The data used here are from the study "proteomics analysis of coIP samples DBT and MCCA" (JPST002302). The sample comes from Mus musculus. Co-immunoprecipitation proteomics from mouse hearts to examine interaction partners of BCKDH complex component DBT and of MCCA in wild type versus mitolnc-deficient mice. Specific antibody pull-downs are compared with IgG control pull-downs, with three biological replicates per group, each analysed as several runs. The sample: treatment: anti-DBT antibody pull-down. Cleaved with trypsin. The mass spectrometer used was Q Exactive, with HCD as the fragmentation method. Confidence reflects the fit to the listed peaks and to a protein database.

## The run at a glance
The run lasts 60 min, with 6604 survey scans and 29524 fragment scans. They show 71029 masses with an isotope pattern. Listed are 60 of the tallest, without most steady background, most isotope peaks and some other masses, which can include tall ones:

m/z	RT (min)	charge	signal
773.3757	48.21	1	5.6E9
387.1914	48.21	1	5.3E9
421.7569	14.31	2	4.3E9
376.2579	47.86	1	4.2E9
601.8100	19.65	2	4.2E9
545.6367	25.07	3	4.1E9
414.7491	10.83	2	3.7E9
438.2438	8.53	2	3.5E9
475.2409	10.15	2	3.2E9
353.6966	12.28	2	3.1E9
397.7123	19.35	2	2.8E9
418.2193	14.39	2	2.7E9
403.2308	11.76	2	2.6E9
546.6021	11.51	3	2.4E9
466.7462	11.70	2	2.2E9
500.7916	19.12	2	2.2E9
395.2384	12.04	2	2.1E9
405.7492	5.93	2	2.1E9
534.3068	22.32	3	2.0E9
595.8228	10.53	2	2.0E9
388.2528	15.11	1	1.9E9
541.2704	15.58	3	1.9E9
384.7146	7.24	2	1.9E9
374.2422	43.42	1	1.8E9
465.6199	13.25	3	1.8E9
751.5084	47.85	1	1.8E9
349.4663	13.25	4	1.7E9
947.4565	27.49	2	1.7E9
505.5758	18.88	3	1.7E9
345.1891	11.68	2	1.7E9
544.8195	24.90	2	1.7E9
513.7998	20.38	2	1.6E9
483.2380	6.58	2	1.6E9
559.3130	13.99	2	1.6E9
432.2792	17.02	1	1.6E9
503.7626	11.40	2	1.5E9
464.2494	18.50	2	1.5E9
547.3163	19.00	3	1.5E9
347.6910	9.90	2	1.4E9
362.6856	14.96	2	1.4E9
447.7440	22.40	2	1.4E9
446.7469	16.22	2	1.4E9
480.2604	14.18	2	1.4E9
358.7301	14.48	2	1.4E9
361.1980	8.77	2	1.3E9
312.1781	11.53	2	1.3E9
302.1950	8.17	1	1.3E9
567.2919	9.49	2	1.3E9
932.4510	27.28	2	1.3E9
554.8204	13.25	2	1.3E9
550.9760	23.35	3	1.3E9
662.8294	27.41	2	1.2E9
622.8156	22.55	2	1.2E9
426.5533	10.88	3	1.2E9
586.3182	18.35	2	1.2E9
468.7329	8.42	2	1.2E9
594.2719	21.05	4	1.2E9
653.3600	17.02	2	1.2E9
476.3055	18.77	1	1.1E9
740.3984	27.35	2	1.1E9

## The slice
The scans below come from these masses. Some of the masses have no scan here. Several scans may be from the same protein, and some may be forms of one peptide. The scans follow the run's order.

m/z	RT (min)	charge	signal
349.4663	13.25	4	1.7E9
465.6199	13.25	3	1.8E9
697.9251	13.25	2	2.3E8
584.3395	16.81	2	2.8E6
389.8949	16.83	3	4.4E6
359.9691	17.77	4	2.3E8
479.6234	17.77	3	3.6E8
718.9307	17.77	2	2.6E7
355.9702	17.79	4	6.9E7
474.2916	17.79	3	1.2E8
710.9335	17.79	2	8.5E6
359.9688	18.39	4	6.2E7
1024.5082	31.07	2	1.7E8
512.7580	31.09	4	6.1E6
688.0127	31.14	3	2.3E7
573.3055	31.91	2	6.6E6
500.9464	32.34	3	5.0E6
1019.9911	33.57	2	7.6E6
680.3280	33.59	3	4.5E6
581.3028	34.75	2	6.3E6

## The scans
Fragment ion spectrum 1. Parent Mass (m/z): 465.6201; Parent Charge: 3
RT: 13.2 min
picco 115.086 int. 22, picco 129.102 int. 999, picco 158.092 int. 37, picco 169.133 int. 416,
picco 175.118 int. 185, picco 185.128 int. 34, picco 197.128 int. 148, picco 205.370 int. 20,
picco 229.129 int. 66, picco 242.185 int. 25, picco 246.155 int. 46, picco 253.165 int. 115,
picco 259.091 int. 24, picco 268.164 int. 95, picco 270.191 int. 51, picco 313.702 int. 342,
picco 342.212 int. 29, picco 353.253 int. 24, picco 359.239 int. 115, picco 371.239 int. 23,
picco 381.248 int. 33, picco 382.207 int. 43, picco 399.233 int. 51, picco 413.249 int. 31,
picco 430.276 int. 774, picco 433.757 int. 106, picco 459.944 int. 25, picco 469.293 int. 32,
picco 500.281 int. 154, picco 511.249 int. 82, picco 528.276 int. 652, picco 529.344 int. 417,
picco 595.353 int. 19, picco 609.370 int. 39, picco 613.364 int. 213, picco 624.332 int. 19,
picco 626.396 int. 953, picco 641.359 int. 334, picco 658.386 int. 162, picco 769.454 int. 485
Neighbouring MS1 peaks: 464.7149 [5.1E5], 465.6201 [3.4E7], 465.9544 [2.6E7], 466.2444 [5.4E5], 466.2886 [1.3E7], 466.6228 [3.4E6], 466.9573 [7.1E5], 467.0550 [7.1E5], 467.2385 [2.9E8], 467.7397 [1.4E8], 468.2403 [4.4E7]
Peak identities:
y_1 +R	175.118
y_2 +A	246.155
y_3 +L	359.239
y_4 +A	430.276
y_5 +V	529.344
y_6 +P	626.396
y_6++	313.702
b_2 +LR	270.191
b_3 +E	399.233
b_4 +E	528.276
b_5 +L	641.359
b_6 +K	769.454
b_7++ +P	433.757
y_1-NH3	158.092
y_2-NH3	229.129
y_3-NH3	342.212
y_4-NH3	413.249
y_6-NH3	609.370
b_2-NH3	253.165
b_3-NH3	382.207
b_4-NH3	511.249
b_5-NH3	624.332
a_3	371.239
a_4	500.281
a_5	613.364
parent-NH3+++	459.944
internal-PV-CO	169.133
internal-AL	185.128
internal-PV	197.128
internal-LK	242.185
internal-EE	259.091
internal-PVA	268.164
internal-PVAL	381.248
Shortlist:
1. LREELKPVALAR - 99%
Protein: Lipoamide acyltransferase component of branched-chain alpha-keto acid dehydrogenase complex, mitochondrial (Dbt, P53395)

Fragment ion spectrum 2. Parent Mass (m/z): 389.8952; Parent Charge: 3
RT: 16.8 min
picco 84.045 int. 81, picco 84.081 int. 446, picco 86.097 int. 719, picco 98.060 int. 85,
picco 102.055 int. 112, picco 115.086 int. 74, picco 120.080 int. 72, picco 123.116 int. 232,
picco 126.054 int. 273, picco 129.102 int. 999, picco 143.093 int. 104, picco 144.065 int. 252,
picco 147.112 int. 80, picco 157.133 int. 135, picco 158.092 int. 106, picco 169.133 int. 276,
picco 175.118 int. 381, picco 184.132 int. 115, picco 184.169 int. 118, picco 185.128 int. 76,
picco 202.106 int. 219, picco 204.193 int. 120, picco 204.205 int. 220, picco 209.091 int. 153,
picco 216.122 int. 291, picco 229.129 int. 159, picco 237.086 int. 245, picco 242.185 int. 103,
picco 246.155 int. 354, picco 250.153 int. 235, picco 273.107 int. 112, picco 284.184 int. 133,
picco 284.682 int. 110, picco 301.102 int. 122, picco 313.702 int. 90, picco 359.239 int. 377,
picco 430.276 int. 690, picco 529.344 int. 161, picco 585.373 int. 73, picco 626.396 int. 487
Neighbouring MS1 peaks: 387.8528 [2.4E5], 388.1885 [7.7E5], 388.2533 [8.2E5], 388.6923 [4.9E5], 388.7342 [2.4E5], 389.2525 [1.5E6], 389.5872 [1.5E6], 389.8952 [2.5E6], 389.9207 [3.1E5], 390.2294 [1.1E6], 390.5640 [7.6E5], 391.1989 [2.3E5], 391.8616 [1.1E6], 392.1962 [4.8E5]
Compared with scan 1, the neutral mass is about 227.17 Da lighter. The peaks in common include that scan's y_1, y_2, y_3, y_4, y_5, y_6 and y_6++. Moved by the same mass: that scan's b_4 to 301.102 (b_2 here).
Peak identities:
y_1 +R	175.118
y_2 +A	246.155
y_3 +L	359.239
y_4 +A	430.276
y_5 +V	529.344
y_6 +P	626.396
y_6++	313.702
b_2 +(ac)-EE	301.102
y_1-NH3	158.092
y_2-NH3	229.129
a_1	144.065
a_2	273.107
internal-AL-CO	157.133
internal-AL	185.128
internal-LK	242.185
E-H2O immonium	84.045
K-NH3 immonium	84.081
L/I immonium	86.097
E immonium	102.055
Shortlist:
1. (ac)-EELKPVALAR - 90%
Protein: Lipoamide acyltransferase component of branched-chain alpha-keto acid dehydrogenase complex, mitochondrial (Dbt, P53395)

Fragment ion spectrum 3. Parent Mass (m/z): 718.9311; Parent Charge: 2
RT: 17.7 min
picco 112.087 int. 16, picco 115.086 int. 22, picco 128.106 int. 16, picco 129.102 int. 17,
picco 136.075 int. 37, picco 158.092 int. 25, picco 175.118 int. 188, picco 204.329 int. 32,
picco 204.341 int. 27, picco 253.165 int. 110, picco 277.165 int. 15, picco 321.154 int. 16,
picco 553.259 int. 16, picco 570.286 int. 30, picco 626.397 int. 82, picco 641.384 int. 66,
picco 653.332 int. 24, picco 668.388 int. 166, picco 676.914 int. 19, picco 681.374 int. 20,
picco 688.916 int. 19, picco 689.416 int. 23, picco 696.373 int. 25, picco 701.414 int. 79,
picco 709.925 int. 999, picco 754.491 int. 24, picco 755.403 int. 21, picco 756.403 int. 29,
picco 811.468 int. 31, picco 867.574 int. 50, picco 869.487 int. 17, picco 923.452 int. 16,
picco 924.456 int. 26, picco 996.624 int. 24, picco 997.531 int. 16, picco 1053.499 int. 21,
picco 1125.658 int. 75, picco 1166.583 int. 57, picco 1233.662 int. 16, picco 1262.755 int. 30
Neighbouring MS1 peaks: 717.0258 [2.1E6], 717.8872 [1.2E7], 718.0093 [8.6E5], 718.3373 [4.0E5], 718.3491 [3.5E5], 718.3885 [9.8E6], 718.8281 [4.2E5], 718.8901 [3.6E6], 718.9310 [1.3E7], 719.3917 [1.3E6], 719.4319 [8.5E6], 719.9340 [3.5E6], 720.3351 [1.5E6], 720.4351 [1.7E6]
Relative to scan 1, the neutral mass is about 42.01 Da heavier. The peaks in common include that scan's y_1 and y_6. Moved by the same mass: that scan's b_4 to 570.286, b_6 to 811.468.
Peak identities:
y_1 +R	175.118
y_6	626.397
y_7 +K	754.491
y_8 +L	867.574
y_9 +E	996.624
y_10 +E	1125.658
y_11++ +R	641.384
b_4	570.286
b_6 +LK	811.468
y_1-NH3	158.092
b_4-NH3	553.259
a_1	128.106
parent-H2O++	709.925
R-NH3 immonium	112.087
Shortlist:
1. (ac)-LREELKPVALAR - 85%
Protein: Lipoamide acyltransferase component of branched-chain alpha-keto acid dehydrogenase complex, mitochondrial (Dbt, P53395)

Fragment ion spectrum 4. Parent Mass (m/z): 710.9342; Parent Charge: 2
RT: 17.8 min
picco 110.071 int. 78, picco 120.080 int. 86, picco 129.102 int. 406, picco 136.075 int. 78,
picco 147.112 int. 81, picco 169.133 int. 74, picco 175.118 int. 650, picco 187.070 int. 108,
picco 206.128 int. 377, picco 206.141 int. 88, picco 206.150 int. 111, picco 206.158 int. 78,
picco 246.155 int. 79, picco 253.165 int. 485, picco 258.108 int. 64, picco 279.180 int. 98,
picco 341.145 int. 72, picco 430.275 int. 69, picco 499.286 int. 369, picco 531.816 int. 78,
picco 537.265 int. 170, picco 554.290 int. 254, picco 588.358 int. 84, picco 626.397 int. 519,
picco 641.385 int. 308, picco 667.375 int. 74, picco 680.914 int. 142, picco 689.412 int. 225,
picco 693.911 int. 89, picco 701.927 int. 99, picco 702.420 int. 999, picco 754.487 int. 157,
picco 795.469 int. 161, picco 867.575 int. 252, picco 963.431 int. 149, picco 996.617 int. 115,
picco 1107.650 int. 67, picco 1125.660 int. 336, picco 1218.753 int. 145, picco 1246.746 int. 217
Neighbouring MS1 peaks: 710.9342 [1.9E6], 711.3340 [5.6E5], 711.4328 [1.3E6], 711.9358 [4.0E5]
Against scan 1, the neutral mass is about 26.02 Da heavier. Recurring here: that scan's y_1, y_2, y_4 and y_6. Shifted by that mass: that scan's b_4 to 554.290, b_5 to 667.375, b_6 to 795.469.
Peak identities:
y_1 +R	175.118
y_2 +A	246.155
y_4 +AL	430.275
y_6 +PV	626.397
y_7 +K	754.487
y_8 +L	867.575
y_9 +E	996.617
y_10 +E	1125.660
y_11++ +R	641.385
b_4	554.290
b_5 +L	667.375
b_6 +K	795.469
b_9++ +PVA	531.816
b_10++ +L	588.358
b_11 +A	1246.746
y_10-H2O	1107.650
b_2-NH3	279.180
b_4-NH3	537.265
a_11	1218.753
parent-H2O++	701.927
parent-NH3++	702.420
Shortlist:
1. (+26)-LREELKPVALAR - 85%
Protein: Lipoamide acyltransferase component of branched-chain alpha-keto acid dehydrogenase complex, mitochondrial (Dbt, P53395)

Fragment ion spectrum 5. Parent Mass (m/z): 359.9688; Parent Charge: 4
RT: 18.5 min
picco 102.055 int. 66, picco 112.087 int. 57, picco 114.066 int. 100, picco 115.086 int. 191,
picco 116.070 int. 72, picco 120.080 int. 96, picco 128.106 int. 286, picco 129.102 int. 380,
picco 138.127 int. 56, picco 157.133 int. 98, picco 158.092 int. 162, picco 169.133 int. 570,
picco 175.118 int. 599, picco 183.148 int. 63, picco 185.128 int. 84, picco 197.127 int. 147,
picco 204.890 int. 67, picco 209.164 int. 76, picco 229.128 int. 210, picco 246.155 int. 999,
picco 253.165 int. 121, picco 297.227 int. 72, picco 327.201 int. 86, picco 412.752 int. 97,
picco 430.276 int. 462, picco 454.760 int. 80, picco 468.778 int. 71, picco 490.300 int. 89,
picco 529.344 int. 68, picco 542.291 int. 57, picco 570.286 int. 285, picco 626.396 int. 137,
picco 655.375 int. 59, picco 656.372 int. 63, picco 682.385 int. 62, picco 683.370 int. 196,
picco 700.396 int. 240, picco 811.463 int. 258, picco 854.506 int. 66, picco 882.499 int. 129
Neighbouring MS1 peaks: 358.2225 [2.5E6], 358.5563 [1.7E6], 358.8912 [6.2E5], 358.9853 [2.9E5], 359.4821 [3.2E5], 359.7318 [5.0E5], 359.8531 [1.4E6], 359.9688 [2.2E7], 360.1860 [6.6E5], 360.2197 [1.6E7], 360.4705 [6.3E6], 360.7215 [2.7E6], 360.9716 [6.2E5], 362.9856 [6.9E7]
Same neutral mass as scan 3, in a different charge state. Shared peaks include scan 3's b_4, b_6, y_1 and y_6.
Peak identities:
y_1 +R	175.118
y_2 +A	246.155
y_4 +AL	430.276
y_5 +V	529.344
y_6 +P	626.396
b_4	570.286
b_5 +L	683.370
b_6 +K	811.463
b_7++ +P	454.760
y_1-NH3	158.092
y_2-NH3	229.128
y_9-NH3++	490.300
a_1	128.106
a_4	542.291
a_5	655.375
internal-AL-CO	157.133
internal-PV-CO	169.133
internal-AL	185.128
internal-PV	197.127
E immonium	102.055
R-NH3 immonium	112.087
Shortlist:
1. (ac)-LREELKPVALAR - 70%
Protein: Lipoamide acyltransferase component of branched-chain alpha-keto acid dehydrogenase complex, mitochondrial (Dbt, P53395), if the peptide is right

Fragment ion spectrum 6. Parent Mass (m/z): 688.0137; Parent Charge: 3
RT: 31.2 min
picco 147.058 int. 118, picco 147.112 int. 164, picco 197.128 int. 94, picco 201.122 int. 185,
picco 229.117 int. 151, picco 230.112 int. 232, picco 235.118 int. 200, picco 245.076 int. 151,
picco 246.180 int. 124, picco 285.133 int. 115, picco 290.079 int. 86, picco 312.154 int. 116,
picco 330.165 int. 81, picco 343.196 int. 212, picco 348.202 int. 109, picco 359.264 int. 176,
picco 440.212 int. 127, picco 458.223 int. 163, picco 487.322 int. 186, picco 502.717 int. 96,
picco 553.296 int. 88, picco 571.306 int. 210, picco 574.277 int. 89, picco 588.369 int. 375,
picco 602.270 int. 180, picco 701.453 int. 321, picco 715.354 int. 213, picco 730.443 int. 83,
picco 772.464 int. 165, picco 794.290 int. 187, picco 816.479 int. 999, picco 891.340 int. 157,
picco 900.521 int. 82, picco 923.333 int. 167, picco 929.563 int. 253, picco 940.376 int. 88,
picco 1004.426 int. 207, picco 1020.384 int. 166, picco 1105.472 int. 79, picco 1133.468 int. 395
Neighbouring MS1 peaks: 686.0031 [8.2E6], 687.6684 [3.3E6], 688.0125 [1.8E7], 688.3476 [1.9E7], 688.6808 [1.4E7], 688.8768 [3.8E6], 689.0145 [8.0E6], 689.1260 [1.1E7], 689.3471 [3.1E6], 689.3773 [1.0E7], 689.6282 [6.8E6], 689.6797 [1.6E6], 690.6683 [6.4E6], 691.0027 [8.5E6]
Peak identities:
y_1 +K	147.112
y_2 +V	246.180
y_3 +L	359.264
y_4 +Q	487.322
y_5 +T	588.369
y_6 +L	701.453
y_7 +D	816.479
y_8 +I	929.563
b_3 +IPH	348.202
b_6 +FGY	715.354
b_8 +C(pam)D	1004.426
b_8++	502.717
b_9 +E	1133.468
a_9	1105.472
internal-ID-CO	201.122
internal-ID	229.117
internal-TQ	230.112
internal-PH	235.118
internal-DE	245.076
internal-HF	285.133
internal-C(pam)D	290.079
internal-DLT-H2O	312.154
internal-DLT	330.165
internal-LTQ	343.196
internal-DLTQ	458.223
internal-PHFGY	602.270
Shortlist:
1. IPHFGYC(pam)DEIDLTQLVK - 75%
Protein: Lipoamide acyltransferase component of branched-chain alpha-keto acid dehydrogenase complex, mitochondrial (Dbt, P53395), if the peptide is right

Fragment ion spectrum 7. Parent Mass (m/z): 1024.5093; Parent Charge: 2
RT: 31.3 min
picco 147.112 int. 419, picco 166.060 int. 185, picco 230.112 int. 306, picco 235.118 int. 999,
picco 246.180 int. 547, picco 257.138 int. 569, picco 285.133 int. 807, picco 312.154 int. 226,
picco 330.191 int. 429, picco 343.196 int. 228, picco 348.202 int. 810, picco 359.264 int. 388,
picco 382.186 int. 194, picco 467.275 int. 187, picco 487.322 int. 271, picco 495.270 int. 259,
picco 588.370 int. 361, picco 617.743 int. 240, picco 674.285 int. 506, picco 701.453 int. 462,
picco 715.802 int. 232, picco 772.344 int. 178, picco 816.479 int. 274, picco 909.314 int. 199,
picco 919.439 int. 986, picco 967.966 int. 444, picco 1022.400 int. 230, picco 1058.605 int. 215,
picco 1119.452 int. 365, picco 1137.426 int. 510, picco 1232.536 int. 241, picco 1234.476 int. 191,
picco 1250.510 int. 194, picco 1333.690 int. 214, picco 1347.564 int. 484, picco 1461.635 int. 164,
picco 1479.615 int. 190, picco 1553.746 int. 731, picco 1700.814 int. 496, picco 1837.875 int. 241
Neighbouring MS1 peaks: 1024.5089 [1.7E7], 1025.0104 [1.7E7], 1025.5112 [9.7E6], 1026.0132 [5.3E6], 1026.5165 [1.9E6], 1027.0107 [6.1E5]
Peak identities:
y_1 +K	147.112
y_2 +V	246.180
y_3 +L	359.264
y_4 +Q	487.322
y_5 +T	588.370
y_6 +L	701.453
y_7 +D	816.479
y_9 +EI	1058.605
y_13	1553.746
y_14 +F	1700.814
y_15 +H	1837.875
y_15++	919.439
y_16++ +P	967.966
b_3 +IPH	348.202
b_4 +F	495.270
b_9	1119.452
b_10 +I	1232.536
b_11 +D	1347.564
b_11++	674.285
b_3-H2O	330.191
b_13-H2O++	772.344
a_4	467.275
internal-TQ	230.112
internal-PH	235.118
internal-HF-CO	257.138
internal-HF	285.133
internal-LTQ	343.196
internal-PHF	382.186
Shortlist:
1. IPHFGYC(cam)DEIDLTQLVK - 99%
Protein: Lipoamide acyltransferase component of branched-chain alpha-keto acid dehydrogenase complex, mitochondrial (Dbt, P53395)

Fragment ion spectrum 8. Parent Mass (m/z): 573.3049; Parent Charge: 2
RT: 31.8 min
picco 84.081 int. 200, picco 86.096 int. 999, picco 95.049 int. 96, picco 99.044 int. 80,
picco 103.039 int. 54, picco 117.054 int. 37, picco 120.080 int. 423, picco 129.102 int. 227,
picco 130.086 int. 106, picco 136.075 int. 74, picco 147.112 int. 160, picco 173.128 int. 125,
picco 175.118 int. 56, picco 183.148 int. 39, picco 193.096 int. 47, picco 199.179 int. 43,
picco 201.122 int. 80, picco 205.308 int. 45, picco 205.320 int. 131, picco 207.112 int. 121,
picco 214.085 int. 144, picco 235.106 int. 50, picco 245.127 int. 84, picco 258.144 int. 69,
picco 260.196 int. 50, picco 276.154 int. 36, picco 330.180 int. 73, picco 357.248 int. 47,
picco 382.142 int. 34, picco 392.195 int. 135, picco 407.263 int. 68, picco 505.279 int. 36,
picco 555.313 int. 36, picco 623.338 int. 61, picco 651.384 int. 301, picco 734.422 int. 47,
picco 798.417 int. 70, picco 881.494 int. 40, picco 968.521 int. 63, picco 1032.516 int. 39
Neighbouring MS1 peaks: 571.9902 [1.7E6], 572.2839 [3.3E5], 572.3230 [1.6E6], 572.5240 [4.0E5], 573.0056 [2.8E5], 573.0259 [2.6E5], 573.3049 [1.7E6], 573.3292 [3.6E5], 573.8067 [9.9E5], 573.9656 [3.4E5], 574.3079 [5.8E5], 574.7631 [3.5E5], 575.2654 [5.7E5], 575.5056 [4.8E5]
Peak identities:
y_1 +K	147.112
y_2 +L	260.196
y_3 +F	407.263
y_5 +PF	651.384
y_6 +M(ox)	798.417
y_8 +SF	1032.516
b_2 +LS	201.122
y_1-H2O	129.102
y_1-NH3	130.086
y_6-CH4SO	734.422
y_8-CH4SO	968.521
b_3-H2O	330.180
a_2	173.128
internal-SF-CO	207.112
internal-SF	235.106
internal-PF	245.127
internal-SFM(ox)	382.142
internal-PFF	392.195
internal-PFFL	505.279
K-NH3 immonium	84.081
L/I immonium	86.096
F immonium	120.080
Shortlist:
1. LSFM(ox)PFFLK - 99%
Protein: Lipoamide acyltransferase component of branched-chain alpha-keto acid dehydrogenase complex, mitochondrial (Dbt, P53395)

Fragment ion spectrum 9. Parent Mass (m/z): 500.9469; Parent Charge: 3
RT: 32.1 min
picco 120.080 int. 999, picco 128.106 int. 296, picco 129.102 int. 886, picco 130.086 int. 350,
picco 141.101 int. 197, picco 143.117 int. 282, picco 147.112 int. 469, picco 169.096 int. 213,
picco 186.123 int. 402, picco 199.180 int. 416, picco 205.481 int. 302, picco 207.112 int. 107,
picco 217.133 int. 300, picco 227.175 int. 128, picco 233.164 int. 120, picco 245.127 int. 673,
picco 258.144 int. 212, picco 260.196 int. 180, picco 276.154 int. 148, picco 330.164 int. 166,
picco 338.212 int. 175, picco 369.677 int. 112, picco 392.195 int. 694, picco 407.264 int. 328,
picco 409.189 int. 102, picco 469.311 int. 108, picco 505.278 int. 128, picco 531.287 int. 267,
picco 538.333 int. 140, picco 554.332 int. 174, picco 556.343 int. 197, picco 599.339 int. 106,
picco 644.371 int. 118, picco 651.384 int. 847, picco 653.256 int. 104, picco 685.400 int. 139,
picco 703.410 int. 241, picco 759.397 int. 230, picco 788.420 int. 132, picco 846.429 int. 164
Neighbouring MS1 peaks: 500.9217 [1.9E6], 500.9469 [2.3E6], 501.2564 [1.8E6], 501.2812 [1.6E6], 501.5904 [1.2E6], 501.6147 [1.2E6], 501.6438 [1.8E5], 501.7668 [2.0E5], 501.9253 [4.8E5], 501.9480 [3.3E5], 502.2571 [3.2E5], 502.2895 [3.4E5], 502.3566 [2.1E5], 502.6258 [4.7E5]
Against scan 8, the neutral mass is about 355.22 Da heavier. The peaks in common include scan 8's y_1, y_2, y_3 and y_5. Moved by the same mass: scan 8's b_2 to 556.343 (b_5 here).
Peak identities:
y_1 +K	147.112
y_2 +L	260.196
y_3 +F	407.264
y_4 +F	554.332
y_5 +P	651.384
b_4	469.311
b_5 +S	556.343
b_6 +F	703.410
y_1-H2O	129.102
y_1-NH3	130.086
b_5-H2O	538.333
b_6-H2O	685.400
a_2	143.117
internal-PF-CO	217.133
internal-PF	245.127
internal-PFF	392.195
internal-PFFL	505.278
F immonium	120.080
Shortlist:
1. GIK(cam)LSFM(ox)PFFLK - 70%
Protein: Lipoamide acyltransferase component of branched-chain alpha-keto acid dehydrogenase complex, mitochondrial (Dbt, P53395), if the peptide is right

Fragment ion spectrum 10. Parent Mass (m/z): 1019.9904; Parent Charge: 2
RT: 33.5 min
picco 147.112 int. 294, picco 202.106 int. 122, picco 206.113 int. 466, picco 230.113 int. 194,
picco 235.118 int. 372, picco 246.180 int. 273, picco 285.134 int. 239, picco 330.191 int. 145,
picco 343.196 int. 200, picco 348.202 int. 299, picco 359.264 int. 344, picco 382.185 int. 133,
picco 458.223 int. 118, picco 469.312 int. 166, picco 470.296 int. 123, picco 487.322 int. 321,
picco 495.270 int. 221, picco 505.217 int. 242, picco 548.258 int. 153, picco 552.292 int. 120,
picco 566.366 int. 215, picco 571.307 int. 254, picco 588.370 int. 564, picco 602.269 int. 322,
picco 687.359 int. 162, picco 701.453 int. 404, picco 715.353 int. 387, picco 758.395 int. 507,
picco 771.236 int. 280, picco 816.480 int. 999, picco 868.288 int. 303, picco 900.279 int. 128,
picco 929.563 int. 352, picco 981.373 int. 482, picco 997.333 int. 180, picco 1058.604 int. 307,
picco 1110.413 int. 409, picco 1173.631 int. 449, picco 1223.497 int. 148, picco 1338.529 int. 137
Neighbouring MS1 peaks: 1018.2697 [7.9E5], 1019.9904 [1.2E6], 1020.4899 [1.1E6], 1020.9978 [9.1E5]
Relative to scan 7, the neutral mass is about 9.04 Da lighter. The peaks in common include that scan's y_1, y_2, y_3, y_4, y_5, y_6, y_7 and y_9. Shifted by that mass: that scan's b_9 to 1110.413, b_10 to 1223.497, b_11 to 1338.529.
Peak identities:
y_1 +K	147.112
y_2 +V	246.180
y_3 +L	359.264
y_4 +Q	487.322
y_5 +T	588.370
y_6 +L	701.453
y_7 +D	816.480
y_8 +I	929.563
y_9 +E	1058.604
y_10 +D	1173.631
b_3 +IPH	348.202
b_4 +F	495.270
b_5 +G	552.292
b_6 +Y	715.353
b_8 +C(triox)D	981.373
b_9 +E	1110.413
b_10 +I	1223.497
b_11 +D	1338.529
y_4-H2O	469.312
y_4-NH3	470.296
b_3-H2O	330.191
a_6	687.359
internal-TQ	230.113
internal-PH	235.118
internal-HF	285.134
internal-LTQ	343.196
internal-PHF	382.185
internal-DLTQ	458.223
internal-HFGY	505.217
internal-PHFGY	602.269
Shortlist:
1. IPHFGYC(triox)DEIDLTQLVK - 90%
Protein: Lipoamide acyltransferase component of branched-chain alpha-keto acid dehydrogenase complex, mitochondrial (Dbt, P53395)

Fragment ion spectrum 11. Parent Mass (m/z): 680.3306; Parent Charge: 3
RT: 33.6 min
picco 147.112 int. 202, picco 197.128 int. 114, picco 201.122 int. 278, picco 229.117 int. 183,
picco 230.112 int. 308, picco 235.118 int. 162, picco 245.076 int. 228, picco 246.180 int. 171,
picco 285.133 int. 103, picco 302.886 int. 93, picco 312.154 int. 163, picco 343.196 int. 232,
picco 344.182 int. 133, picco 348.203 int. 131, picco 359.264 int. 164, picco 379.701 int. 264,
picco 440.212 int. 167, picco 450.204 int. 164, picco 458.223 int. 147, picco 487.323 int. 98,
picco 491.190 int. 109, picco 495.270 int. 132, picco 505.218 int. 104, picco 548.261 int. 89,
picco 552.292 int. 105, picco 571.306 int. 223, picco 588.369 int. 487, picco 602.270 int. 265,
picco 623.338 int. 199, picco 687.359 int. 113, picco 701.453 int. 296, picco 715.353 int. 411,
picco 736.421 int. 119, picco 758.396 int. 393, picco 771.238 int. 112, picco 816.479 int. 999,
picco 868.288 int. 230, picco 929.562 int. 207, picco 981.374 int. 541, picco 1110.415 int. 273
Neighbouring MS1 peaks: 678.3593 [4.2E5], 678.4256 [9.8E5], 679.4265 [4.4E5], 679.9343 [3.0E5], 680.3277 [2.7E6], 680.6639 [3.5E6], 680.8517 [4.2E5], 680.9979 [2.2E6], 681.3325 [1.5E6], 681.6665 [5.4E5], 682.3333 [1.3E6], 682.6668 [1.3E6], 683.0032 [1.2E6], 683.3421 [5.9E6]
The same neutral mass as scan 10, at another charge and at about the same time. Shared peaks include scan 10's y_1, y_2, y_3, y_4, y_5, y_6, y_7 and y_8.
Peak identities:
y_1 +K	147.112
y_2 +V	246.180
y_3 +L	359.264
y_4 +Q	487.323
y_5 +T	588.369
y_6 +L	701.453
y_7 +D	816.479
y_8 +I	929.562
b_3 +IPH	348.203
b_4 +F	495.270
b_5 +G	552.292
b_6 +Y	715.353
b_8 +C(triox)D	981.374
b_8++	491.190
b_9 +E	1110.415
a_6	687.359
internal-ID-CO	201.122
internal-ID	229.117
internal-TQ	230.112
internal-PH	235.118
internal-DE	245.076
internal-HF	285.133
internal-LTQ	343.196
internal-DLTQ	458.223
internal-HFGY	505.218
internal-PHFGY	602.270
Shortlist:
1. IPHFGYC(triox)DEIDLTQLVK - 85%
Protein: Lipoamide acyltransferase component of branched-chain alpha-keto acid dehydrogenase complex, mitochondrial (Dbt, P53395)

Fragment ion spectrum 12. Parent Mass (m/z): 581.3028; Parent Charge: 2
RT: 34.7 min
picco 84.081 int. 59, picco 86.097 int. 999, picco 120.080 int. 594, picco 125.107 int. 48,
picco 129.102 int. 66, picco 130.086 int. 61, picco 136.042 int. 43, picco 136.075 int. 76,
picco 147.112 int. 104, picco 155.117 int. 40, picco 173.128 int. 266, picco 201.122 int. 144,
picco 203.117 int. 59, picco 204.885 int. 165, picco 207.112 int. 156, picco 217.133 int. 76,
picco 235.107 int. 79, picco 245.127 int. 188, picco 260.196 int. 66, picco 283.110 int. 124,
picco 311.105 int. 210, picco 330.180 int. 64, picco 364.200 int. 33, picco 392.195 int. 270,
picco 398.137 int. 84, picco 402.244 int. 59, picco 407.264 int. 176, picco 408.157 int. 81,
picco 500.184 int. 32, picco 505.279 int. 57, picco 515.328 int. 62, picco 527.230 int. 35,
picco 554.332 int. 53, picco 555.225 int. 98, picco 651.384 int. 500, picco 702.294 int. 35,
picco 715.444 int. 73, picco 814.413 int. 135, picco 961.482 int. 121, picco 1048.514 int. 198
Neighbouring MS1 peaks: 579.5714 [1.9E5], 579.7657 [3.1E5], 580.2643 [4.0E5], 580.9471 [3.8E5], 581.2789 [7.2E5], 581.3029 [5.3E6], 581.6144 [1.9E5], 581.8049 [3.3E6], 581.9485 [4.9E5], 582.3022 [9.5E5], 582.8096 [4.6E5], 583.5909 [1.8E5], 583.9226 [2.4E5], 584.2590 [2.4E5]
Compared with scan 8, the neutral mass is about 16.00 Da heavier. The peaks in common include scan 8's b_2, y_1, y_2, y_3 and y_5. Moved by the same mass: that scan's y_6 to 814.413, y_8 to 1048.514.
Peak identities:
y_1 +K	147.112
y_2 +L	260.196
y_3 +F	407.264
y_4 +F	554.332
y_5 +P	651.384
y_6 +M(diox)	814.413
y_7 +F	961.482
y_8 +S	1048.514
b_2 +LS	201.122
y_1-H2O	129.102
y_1-NH3	130.086
b_3-H2O	330.180
a_2	173.128
internal-SF-CO	207.112
internal-PF-CO	217.133
internal-SF	235.107
internal-PF	245.127
internal-FM(diox)-CO	283.110
internal-FM(diox)	311.105
internal-PFF	392.195
internal-SFM(diox)	398.137
internal-FM(diox)P	408.157
internal-PFFL	505.279
internal-FM(diox)PF	555.225
K-NH3 immonium	84.081
L/I immonium	86.097
F immonium	120.080
Shortlist:
1. LSFM(diox)PFFLK - 90%
Protein: Lipoamide acyltransferase component of branched-chain alpha-keto acid dehydrogenase complex, mitochondrial (Dbt, P53395)

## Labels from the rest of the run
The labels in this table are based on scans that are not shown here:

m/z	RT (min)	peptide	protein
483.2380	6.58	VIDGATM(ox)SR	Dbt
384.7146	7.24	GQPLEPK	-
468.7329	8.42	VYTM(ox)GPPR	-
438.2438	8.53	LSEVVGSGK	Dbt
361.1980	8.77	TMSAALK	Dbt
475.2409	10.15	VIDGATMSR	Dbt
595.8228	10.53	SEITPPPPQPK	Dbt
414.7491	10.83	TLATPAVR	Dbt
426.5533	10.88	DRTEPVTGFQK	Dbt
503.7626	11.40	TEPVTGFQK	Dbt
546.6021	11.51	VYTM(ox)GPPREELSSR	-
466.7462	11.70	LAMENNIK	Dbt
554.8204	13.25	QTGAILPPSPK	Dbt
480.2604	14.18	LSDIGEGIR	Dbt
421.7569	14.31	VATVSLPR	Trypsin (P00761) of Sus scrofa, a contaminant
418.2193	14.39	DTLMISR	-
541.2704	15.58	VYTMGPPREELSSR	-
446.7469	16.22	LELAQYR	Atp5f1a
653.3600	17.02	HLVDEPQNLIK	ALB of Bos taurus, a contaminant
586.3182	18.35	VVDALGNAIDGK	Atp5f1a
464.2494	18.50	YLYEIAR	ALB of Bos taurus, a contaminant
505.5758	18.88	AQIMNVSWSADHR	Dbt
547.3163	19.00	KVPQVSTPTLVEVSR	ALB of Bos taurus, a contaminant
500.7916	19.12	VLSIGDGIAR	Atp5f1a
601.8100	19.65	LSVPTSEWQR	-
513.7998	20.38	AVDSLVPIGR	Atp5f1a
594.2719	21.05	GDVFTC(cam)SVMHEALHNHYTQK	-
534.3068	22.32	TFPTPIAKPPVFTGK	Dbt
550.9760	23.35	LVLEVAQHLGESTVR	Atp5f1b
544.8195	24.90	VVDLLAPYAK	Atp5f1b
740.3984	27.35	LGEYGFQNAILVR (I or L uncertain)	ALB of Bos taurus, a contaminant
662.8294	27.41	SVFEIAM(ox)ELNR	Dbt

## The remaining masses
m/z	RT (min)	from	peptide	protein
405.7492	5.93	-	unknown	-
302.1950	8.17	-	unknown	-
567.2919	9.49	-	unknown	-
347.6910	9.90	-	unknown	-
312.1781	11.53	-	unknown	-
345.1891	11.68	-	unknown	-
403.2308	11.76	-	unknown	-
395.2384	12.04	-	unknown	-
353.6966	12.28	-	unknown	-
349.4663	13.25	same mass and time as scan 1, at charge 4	LREELKPVALAR	Dbt
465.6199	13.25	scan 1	LREELKPVALAR	Dbt
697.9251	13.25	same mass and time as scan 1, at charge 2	LREELKPVALAR	Dbt
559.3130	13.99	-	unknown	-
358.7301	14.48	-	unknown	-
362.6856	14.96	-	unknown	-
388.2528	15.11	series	likely a PEG-type polymer or detergent, in a series with steps of C2H4O	-
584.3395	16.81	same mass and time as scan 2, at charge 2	(ac)-EELKPVALAR	Dbt
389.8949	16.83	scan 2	(ac)-EELKPVALAR	Dbt
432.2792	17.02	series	likely a PEG-type polymer or detergent, in a series with steps of C2H4O	-
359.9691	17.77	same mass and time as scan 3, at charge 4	(ac)-LREELKPVALAR	Dbt
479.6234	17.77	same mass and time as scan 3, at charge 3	(ac)-LREELKPVALAR	Dbt
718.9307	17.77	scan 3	(ac)-LREELKPVALAR	Dbt
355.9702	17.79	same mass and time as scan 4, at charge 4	(+26)-LREELKPVALAR	Dbt
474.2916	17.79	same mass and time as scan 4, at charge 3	(+26)-LREELKPVALAR	Dbt
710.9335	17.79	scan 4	(+26)-LREELKPVALAR	Dbt
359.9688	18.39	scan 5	(ac)-LREELKPVALAR (uncertain)	Dbt, if the peptide is right
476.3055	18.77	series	likely a PEG-type polymer or detergent, in a series with steps of C2H4O	-
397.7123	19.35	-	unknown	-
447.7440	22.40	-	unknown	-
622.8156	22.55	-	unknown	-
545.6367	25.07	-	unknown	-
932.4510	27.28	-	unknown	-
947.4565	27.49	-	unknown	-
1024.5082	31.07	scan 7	IPHFGYC(cam)DEIDLTQLVK	Dbt
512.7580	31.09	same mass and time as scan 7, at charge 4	IPHFGYC(cam)DEIDLTQLVK	Dbt
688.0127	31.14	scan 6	IPHFGYC(pam)DEIDLTQLVK (uncertain)	Dbt, if the peptide is right
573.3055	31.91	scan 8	LSFM(ox)PFFLK	Dbt
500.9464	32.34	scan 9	GIK(cam)LSFM(ox)PFFLK (uncertain)	Dbt, if the peptide is right
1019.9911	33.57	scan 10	IPHFGYC(triox)DEIDLTQLVK	Dbt
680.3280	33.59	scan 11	IPHFGYC(triox)DEIDLTQLVK	Dbt
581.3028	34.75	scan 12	LSFM(diox)PFFLK	Dbt
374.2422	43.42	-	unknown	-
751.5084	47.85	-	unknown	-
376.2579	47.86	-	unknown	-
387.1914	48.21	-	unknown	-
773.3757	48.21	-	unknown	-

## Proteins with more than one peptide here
- Scans 1, 2, 3, 4, 7, 8, 10, 11 and 12: 4 peptides of Lipoamide acyltransferase component of branched-chain alpha-keto acid dehydrogenase complex, mitochondrial (Dbt, P53395). These scans cover residues 273-301 and 305-313 of its 482 residues. Scans 5, 6 and 9 may belong here too.